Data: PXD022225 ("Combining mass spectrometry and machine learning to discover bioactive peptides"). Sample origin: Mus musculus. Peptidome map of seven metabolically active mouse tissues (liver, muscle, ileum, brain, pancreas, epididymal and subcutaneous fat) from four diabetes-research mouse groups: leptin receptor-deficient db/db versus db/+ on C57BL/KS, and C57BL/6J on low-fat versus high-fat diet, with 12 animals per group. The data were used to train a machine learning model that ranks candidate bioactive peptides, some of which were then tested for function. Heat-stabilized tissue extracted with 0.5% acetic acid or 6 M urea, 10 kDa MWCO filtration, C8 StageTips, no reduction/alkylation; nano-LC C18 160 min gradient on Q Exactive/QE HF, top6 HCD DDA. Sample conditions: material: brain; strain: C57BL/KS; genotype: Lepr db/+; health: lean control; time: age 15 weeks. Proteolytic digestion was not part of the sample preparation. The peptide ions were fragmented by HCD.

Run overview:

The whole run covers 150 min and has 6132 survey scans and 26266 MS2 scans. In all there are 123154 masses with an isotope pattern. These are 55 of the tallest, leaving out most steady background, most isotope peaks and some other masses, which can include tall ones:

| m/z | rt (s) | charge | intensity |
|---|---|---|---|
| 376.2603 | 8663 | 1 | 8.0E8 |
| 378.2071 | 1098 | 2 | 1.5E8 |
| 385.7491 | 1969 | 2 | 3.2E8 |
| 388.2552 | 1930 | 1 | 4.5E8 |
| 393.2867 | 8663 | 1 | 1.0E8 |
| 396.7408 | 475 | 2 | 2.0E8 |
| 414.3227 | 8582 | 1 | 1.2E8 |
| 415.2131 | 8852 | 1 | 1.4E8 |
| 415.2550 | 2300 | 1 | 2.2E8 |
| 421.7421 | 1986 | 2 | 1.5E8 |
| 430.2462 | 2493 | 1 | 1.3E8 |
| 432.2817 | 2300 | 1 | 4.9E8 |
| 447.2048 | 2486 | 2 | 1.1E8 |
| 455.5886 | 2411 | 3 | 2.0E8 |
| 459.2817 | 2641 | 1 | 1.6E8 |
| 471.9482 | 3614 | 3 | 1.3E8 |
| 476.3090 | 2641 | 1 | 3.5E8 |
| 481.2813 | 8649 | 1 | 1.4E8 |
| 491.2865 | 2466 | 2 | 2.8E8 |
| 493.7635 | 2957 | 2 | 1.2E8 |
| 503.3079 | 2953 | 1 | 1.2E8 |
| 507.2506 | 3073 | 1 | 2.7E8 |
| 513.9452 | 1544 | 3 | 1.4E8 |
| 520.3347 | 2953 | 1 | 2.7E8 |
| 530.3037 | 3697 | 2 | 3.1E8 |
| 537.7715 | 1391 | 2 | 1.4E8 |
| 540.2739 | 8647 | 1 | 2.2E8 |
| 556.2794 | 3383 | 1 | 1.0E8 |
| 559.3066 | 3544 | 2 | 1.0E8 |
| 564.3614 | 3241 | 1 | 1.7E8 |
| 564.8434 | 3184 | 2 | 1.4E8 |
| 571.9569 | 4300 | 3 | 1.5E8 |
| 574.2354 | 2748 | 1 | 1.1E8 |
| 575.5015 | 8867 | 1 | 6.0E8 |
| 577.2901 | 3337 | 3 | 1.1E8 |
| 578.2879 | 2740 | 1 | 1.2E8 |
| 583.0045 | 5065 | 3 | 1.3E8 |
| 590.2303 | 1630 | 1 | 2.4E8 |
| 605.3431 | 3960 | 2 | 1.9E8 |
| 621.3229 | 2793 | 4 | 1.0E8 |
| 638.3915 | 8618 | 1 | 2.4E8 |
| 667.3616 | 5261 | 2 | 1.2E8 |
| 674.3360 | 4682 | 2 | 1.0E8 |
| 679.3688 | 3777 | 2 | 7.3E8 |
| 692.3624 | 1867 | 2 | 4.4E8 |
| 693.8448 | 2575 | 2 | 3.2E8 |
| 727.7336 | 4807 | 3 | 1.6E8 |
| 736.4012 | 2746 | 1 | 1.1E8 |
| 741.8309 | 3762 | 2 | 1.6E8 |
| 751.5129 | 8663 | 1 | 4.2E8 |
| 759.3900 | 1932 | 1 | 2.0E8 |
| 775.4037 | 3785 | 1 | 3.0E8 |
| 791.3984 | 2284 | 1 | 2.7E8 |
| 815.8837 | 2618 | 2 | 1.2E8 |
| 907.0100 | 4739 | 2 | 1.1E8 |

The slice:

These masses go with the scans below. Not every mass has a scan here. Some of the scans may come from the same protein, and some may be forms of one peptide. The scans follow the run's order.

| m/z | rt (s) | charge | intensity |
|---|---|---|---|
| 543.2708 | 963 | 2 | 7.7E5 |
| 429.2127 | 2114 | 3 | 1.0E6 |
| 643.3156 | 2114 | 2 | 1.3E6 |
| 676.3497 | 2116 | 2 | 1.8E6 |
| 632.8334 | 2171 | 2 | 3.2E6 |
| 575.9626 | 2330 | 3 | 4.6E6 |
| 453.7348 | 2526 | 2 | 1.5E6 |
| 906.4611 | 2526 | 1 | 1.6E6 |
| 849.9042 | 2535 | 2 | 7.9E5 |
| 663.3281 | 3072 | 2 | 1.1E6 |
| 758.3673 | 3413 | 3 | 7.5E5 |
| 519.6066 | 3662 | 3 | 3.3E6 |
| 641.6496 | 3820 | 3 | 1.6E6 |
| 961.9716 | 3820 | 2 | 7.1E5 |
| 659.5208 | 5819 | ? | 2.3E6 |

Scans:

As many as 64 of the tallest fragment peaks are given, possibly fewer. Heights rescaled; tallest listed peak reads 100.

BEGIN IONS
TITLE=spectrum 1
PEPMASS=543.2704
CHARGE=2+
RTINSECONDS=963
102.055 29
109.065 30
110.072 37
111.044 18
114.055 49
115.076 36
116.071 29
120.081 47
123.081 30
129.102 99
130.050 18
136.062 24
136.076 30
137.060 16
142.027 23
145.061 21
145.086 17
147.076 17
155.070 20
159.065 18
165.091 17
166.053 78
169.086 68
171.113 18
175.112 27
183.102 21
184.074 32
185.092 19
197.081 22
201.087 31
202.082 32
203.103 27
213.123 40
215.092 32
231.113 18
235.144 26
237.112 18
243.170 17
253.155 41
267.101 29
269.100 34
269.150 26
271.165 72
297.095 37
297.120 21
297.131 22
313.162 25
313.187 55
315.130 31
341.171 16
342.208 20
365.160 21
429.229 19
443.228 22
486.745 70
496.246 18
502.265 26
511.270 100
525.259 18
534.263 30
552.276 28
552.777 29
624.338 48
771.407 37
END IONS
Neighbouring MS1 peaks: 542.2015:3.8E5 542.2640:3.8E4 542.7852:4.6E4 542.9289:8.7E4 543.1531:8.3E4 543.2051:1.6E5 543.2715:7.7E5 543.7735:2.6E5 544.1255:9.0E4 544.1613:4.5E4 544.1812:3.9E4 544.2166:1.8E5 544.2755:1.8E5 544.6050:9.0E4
Proposed sequence: [Acetyl]-ASNFKKTTM[Oxidation]
Assignment confidence: almost certain, 99%
Close rivals: none found
Protein: Centrin-2 (Cetn2, Q9R1K9)
Assigned peaks:
166.053 → y1
267.101 → y2
496.246 → y4
624.338 → y5
771.407 → y6
443.228 → y7(2+)
486.745 → y8(2+)
114.055 → b1
201.087 → b2
315.130 → b3
102.055 → y1-CH4SO
203.103 → y2-CH4SO
297.120 → b3-H2O
511.270 → precursor-CH4SO(2+)
534.263 → precursor-H2O(2+)
120.081 → immonium F

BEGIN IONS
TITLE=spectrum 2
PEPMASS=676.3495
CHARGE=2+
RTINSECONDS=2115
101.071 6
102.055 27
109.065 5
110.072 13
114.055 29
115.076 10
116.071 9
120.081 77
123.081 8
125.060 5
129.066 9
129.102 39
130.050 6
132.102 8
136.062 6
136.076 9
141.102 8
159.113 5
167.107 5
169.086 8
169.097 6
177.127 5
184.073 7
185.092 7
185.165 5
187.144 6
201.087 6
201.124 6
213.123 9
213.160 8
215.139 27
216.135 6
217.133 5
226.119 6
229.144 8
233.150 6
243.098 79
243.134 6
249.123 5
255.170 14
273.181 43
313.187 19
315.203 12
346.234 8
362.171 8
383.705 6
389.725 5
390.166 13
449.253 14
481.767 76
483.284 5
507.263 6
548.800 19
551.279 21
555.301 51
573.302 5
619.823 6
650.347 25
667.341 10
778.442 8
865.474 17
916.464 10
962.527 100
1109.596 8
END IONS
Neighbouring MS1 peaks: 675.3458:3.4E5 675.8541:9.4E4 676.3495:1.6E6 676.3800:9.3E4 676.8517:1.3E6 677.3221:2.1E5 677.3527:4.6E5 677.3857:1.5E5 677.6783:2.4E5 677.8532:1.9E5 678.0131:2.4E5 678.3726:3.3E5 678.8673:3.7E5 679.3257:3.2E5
Proposed sequence: [Acetyl]-AEFPSKVSTRTS
Assignment confidence: almost certain, 99%
Close rivals: none found
Protein: Plasmolipin (Pllp, Q9DCU2)
Assigned peaks:
551.279 → y5
650.347 → y6
778.442 → y7
389.725 → y7(2+)
865.474 → y8
962.527 → y9
481.767 → y9(2+)
1109.596 → y10
555.301 → y10(2+)
619.823 → y11(2+)
114.055 → b1
243.098 → b2
390.166 → b3
573.302 → b10(2+)
362.171 → a3
667.341 → precursor-H2O(2+)
185.092 → internal-PS
216.135 → internal-SK
313.187 → internal-PSK
315.203 → internal-SKV
102.055 → immonium E
120.081 → immonium F

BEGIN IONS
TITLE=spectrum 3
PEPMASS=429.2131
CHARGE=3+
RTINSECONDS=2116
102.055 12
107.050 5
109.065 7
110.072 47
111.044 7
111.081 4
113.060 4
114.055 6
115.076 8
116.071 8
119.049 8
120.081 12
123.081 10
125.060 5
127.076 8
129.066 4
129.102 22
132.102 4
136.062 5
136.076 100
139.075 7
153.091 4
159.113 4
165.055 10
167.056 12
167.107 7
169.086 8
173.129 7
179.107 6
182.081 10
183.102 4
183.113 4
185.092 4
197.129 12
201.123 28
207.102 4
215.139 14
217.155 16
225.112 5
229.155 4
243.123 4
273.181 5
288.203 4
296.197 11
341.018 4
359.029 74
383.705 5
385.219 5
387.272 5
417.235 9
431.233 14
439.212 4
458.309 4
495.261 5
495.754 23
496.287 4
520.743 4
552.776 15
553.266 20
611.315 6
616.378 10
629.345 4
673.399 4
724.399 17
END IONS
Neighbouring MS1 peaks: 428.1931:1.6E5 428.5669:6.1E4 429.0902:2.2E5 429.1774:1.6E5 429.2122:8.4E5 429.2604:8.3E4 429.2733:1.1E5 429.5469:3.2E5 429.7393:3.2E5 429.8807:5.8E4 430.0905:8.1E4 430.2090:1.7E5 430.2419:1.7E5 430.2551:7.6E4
Proposed sequence: DIRPEIHENY
Assignment confidence: almost certain, 99%
Close rivals: none found
Protein: V-type proton ATPase subunit G 1 (Atp6v1g1, Q9CR51)
Assigned peaks:
182.081 → y1
385.219 → b3
611.315 → b5
724.399 → b6
431.233 → b7(2+)
495.754 → b8(2+)
552.776 → b9(2+)
520.743 → y8-NH3(2+)
201.123 → a2
496.287 → internal-IRPE
102.055 → immonium E
110.072 → immonium H
136.076 → immonium Y

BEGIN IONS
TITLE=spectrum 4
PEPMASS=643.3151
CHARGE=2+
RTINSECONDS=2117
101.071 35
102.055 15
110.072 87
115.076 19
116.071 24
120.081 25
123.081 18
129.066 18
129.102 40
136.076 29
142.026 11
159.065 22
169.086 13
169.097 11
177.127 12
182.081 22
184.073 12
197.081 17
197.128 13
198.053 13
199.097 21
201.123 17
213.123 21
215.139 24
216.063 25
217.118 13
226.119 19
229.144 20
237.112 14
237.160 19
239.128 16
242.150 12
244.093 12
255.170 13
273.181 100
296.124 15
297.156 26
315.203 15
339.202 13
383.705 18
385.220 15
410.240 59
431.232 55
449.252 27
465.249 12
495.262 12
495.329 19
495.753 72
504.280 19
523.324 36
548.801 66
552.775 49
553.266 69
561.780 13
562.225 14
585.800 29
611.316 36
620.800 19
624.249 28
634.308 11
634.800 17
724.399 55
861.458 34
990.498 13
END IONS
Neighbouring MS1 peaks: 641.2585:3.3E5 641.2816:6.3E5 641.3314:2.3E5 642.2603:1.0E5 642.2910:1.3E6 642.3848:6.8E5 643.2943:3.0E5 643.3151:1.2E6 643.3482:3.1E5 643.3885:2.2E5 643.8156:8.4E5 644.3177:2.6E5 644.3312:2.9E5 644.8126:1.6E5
Same neutral mass as scan 3, in a different charge state and at about the same time. The peaks in common include that scan's b3, b5, b6, b7(2+), b8(2+), b9(2+) and y1.
Proposed sequence: DIRPEIHENY
Assignment confidence: almost certain, 99%
Close rivals: none found
Protein: V-type proton ATPase subunit G 1 (Atp6v1g1, Q9CR51)
Assigned peaks:
182.081 → y1
296.124 → y2
562.225 → y4
585.800 → y9(2+)
385.220 → b3
611.316 → b5
724.399 → b6
861.458 → b7
431.232 → b7(2+)
990.498 → b8
495.753 → b8(2+)
552.775 → b9(2+)
465.249 → b4-NH3
297.156 → b5-H2O(2+)
201.123 → a2
634.308 → precursor-H2O(2+)
634.800 → precursor-NH3(2+)
102.055 → immonium E
110.072 → immonium H
136.076 → immonium Y

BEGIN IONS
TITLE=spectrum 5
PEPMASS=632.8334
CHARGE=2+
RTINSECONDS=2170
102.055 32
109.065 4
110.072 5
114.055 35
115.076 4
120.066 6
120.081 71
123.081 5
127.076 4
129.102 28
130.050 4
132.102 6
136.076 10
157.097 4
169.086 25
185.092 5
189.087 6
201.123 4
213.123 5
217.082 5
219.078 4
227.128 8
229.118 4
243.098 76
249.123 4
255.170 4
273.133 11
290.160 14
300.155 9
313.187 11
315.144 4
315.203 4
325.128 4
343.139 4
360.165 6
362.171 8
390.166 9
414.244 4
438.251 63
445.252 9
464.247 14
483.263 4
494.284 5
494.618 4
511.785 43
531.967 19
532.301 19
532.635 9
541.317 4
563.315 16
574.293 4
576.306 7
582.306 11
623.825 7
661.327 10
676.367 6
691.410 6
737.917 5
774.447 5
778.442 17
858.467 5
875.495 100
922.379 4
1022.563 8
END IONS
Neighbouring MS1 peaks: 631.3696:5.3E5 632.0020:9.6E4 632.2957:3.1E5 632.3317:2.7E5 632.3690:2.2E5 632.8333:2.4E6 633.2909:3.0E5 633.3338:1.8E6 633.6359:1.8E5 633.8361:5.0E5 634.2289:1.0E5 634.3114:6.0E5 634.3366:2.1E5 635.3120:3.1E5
Against scan 2, the neutral mass is about 87.03 Da lighter. Shared peaks include scan 2's b1, b2 and b3. Shifted by that mass: scan 2's y5 to 464.247 (y4 here), y6 to 563.315 (y5 here), y7 to 691.410 (y6 here), y8 to 778.442 (y7 here), y9 to 875.495 (y8 here).
Proposed sequence: [Acetyl]-AEFPSKVSTRT
Assignment confidence: almost certain, 99%
Close rivals: none found
Protein: Plasmolipin (Pllp, Q9DCU2)
Assigned peaks:
120.066 → y1
464.247 → y4
563.315 → y5
691.410 → y6
778.442 → y7
875.495 → y8
438.251 → y8(2+)
1022.563 → y9
511.785 → y9(2+)
576.306 → y10(2+)
114.055 → b1
243.098 → b2
390.166 → b3
102.055 → y1-H2O
858.467 → y8-NH3
362.171 → a3
623.825 → precursor-H2O(2+)
157.097 → internal-PS-CO
185.092 → internal-PS
189.087 → internal-ST
313.187 → internal-PSK
315.203 → internal-SKV
120.081 → immonium F

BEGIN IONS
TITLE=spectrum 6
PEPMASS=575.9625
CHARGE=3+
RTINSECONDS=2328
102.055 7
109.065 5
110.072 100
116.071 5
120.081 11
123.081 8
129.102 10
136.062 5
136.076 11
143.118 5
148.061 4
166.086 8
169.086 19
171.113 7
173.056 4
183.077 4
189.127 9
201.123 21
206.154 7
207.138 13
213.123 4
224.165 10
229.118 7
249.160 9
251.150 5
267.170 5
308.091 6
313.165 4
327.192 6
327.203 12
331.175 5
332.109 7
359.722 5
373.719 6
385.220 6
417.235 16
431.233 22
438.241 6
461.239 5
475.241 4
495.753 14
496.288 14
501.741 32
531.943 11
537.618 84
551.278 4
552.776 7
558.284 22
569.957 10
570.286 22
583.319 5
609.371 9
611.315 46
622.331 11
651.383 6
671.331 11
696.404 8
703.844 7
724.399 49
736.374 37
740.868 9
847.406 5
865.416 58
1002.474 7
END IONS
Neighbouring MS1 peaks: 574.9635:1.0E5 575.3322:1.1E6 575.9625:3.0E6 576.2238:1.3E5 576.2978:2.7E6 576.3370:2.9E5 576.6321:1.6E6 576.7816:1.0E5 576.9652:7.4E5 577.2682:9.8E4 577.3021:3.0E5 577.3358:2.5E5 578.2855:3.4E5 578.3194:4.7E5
Against scan 3, the neutral mass is about 440.25 Da heavier. Shared peaks include that scan's b3, b5, b6, b7(2+), b8(2+) and b9(2+). Moved by the same mass: that scan's y1 to 622.331 (y5 here).
Proposed sequence: DIRPEIHENYRING
Assignment confidence: almost certain, 99%
Close rivals: none found
Protein: V-type proton ATPase subunit G 1 (Atp6v1g1, Q9CR51)
Assigned peaks:
622.331 → y5
736.374 → y6
865.416 → y7
1002.474 → y8
501.741 → y8(2+)
558.284 → y9(2+)
671.331 → y11(2+)
537.618 → y13(3+)
229.118 → b2
385.220 → b3
611.315 → b5
724.399 → b6
431.233 → b7(2+)
495.753 → b8(2+)
552.776 → b9(2+)
173.056 → y2-NH3
847.406 → y7-H2O
740.868 → y12-NH3(2+)
703.844 → b11-NH3(2+)
201.123 → a2
583.319 → a5
696.404 → a6
569.957 → precursor-H2O(3+)
570.286 → precursor-NH3(3+)
251.150 → internal-IH
496.288 → internal-IRPE
102.055 → immonium E
110.072 → immonium H
136.076 → immonium Y

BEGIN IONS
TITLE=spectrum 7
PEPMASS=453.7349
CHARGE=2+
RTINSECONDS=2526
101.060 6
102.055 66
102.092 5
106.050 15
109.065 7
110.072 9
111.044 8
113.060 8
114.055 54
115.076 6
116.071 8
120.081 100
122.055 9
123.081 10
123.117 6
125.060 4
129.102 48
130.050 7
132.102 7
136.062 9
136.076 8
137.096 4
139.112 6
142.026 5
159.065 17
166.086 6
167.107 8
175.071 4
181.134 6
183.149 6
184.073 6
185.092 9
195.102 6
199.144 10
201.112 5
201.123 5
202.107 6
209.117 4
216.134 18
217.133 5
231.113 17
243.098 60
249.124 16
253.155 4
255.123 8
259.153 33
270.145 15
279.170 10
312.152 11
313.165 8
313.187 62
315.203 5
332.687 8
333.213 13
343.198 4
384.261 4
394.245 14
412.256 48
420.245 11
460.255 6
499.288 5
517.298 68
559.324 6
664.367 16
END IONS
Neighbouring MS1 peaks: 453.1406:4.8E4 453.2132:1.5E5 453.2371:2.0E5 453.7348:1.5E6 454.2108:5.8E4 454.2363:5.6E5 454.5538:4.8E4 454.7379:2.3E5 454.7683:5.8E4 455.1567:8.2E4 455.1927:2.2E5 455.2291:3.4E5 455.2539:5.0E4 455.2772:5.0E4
Compared with scan 5, the neutral mass is about 358.20 Da lighter. Shared peaks include scan 5's b1 and b2. Moved by the same mass, divided by the ion's charge: that scan's y4 to 106.050 (y1 here), y6 to 333.213 (y3 here), y7 to 420.245 (y4 here), y8 to 517.298 (y5 here), y8(2+) to 259.153 (y5(2+) here).
Proposed sequence: [Acetyl]-AEFPSKVS
Assignment confidence: almost certain, 99%
Close rivals: none found
Protein: Plasmolipin (Pllp, Q9DCU2)
Assigned peaks:
106.050 → y1
333.213 → y3
420.245 → y4
517.298 → y5
259.153 → y5(2+)
664.367 → y6
332.687 → y6(2+)
114.055 → b1
243.098 → b2
315.203 → y3-H2O
499.288 → y5-H2O
313.187 → internal-PSK
412.256 → internal-PSKV
460.255 → internal-FPSK
102.055 → immonium E
120.081 → immonium F

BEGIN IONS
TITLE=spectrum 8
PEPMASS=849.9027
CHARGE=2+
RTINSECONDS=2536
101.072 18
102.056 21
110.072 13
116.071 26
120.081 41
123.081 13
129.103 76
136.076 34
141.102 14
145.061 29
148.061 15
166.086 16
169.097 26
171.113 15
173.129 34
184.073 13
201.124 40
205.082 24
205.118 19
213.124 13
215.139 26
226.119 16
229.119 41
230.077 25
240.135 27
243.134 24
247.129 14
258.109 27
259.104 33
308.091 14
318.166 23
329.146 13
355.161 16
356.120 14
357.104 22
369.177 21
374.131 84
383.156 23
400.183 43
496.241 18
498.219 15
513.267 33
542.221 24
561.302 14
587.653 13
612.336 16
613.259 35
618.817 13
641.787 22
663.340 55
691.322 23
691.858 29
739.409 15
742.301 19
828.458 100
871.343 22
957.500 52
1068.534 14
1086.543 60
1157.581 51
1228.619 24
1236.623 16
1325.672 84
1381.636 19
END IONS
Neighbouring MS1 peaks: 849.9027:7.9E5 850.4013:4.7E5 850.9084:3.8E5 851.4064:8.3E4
Proposed sequence: SGNDPAAEEPSRAVLDA
Assignment confidence: almost certain, 99%
Close rivals: none found
Protein: Microtubule-associated protein 1B (Map1b, P14873)
Assigned peaks:
205.082 → y2
318.166 → y3
828.458 → y8
957.500 → y9
1086.543 → y10
1157.581 → y11
1228.619 → y12
1325.672 → y13
663.340 → y13(2+)
145.061 → b2
259.104 → b3
374.131 → b4
542.221 → b6
613.259 → b7
742.301 → b8
871.343 → b9
641.787 → b13(2+)
1381.636 → b14
691.322 → b14(2+)
1068.534 → y10-H2O
356.120 → b4-H2O
357.104 → b4-NH3
141.102 → internal-PA-CO
169.097 → internal-PA
171.113 → internal-AV
201.124 → internal-LD-CO
229.119 → internal-LD
230.077 → internal-ND
240.135 → internal-PAA
355.161 → internal-DPAA
369.177 → internal-PAAE
498.219 → internal-PAAEE
102.056 → immonium E

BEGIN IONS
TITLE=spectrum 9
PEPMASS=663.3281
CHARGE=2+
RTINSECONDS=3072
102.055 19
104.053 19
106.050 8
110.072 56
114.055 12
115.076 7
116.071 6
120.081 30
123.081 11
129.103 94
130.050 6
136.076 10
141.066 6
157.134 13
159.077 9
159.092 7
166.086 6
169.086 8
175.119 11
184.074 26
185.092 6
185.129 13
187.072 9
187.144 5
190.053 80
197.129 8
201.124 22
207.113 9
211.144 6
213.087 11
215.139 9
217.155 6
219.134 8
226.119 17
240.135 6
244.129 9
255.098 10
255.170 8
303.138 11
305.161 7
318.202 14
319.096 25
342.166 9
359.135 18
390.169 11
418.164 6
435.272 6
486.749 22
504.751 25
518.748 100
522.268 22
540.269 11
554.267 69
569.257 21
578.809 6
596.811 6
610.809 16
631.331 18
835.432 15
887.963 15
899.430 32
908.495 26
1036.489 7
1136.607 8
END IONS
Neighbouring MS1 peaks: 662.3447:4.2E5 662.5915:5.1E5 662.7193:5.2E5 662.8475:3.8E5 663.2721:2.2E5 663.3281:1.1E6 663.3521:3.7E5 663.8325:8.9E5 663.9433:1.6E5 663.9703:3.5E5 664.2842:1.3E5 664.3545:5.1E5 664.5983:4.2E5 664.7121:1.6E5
Proposed sequence: no peptide assigned

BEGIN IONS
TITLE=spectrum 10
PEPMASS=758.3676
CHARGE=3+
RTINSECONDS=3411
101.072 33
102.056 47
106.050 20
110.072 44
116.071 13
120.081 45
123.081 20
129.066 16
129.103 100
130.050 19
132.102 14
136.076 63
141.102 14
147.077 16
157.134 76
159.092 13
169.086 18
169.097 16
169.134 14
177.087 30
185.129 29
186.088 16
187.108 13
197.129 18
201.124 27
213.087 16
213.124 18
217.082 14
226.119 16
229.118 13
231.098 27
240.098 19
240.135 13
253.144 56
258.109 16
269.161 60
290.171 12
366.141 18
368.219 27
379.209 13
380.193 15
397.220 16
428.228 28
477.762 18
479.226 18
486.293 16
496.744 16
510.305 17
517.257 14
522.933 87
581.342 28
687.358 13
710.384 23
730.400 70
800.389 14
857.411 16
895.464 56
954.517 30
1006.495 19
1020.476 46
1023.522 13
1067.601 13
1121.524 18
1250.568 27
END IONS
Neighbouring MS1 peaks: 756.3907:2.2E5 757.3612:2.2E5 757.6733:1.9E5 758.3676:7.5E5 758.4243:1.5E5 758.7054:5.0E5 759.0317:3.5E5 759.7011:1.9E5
Proposed sequence: AITQRDDGYTEQGQEALQHL
Assignment confidence: almost certain, 99%
Close rivals: none found
Protein: RILP-like protein 1 (Rilpl1, Q9JJC6)
Assigned peaks:
132.102 → y1
269.161 → y2
397.220 → y3
510.305 → y4
581.342 → y5
710.384 → y6
895.464 → y8
1023.522 → y9
185.129 → b2
800.389 → b7
857.411 → b8
1020.476 → b9
1121.524 → b10
1250.568 → b11
379.209 → y3-H2O
380.193 → y3-NH3
1006.495 → y9-NH3
157.134 → a2
101.072 → immonium Q
102.056 → immonium E
110.072 → immonium H
136.076 → immonium Y

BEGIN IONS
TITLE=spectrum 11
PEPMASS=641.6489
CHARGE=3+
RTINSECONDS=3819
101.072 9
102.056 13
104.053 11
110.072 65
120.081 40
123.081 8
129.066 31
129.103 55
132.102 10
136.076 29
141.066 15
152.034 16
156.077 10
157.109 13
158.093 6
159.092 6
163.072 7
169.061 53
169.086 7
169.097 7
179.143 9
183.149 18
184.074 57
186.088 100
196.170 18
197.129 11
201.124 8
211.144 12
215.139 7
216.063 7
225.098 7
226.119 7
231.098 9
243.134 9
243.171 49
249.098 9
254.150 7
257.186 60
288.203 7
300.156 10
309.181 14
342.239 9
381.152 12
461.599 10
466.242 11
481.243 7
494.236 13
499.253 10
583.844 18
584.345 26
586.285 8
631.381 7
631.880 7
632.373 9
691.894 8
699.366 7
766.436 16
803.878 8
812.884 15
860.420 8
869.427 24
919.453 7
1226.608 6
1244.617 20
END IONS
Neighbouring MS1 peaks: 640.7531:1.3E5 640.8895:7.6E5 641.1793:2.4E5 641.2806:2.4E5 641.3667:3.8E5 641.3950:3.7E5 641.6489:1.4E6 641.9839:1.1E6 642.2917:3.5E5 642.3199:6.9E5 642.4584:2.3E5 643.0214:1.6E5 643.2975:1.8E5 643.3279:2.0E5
Proposed sequence: GQLDQHPIDGYLSHTEL
Assignment confidence: almost certain, 99%
Close rivals: none found
Protein: SPARC (Sparc, P07214)
Assigned peaks:
132.102 → y1
499.253 → y4
586.285 → y5
699.366 → y6
919.453 → y8
1244.617 → y11
812.884 → y14(2+)
869.427 → y15(2+)
186.088 → b2
243.134 → y2-H2O
481.243 → y4-H2O
1226.608 → y11-H2O
803.878 → y14-H2O(2+)
860.420 → y15-H2O(2+)
169.061 → b2-NH3
158.093 → a2
381.152 → internal-DQH
494.236 → internal-LDQH
101.072 → immonium Q
102.056 → immonium E
110.072 → immonium H
136.076 → immonium Y

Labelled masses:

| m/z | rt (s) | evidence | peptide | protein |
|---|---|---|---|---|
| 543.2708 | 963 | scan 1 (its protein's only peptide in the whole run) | [Acetyl]-ASNFKKTTM[Oxidation] | Cetn2 (rests on one peptide) |
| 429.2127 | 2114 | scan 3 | DIRPEIHENY | Atp6v1g1 |
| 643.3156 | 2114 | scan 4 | DIRPEIHENY | Atp6v1g1 |
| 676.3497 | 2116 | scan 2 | [Acetyl]-AEFPSKVSTRTS | Pllp |
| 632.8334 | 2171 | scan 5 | [Acetyl]-AEFPSKVSTRT | Pllp |
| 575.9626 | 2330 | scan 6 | DIRPEIHENYRING | Atp6v1g1 |
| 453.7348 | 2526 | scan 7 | [Acetyl]-AEFPSKVS | Pllp |
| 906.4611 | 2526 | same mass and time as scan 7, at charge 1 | [Acetyl]-AEFPSKVS | Pllp |
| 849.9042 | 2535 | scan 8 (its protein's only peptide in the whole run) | SGNDPAAEEPSRAVLDA | Map1b (rests on one peptide) |
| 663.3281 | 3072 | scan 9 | unknown | - |
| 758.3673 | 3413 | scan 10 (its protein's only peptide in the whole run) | AITQRDDGYTEQGQEALQHL | Rilpl1 (rests on one peptide) |
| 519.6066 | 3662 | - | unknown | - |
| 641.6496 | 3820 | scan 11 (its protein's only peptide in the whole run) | GQLDQHPIDGYLSHTEL | Sparc (rests on one peptide) |
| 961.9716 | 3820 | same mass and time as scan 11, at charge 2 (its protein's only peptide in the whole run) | GQLDQHPIDGYLSHTEL | Sparc (rests on one peptide) |
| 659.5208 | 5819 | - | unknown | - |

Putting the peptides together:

- Scans 2, 5 and 7: 3 peptides of Plasmolipin (Pllp, Q9DCU2). These scans cover residues 2-13 of its 182 residues.
- Scans 3, 4 and 6: 2 peptides of V-type proton ATPase subunit G 1 (Atp6v1g1, Q9CR51). These scans cover residues 105-118 of its 118 residues.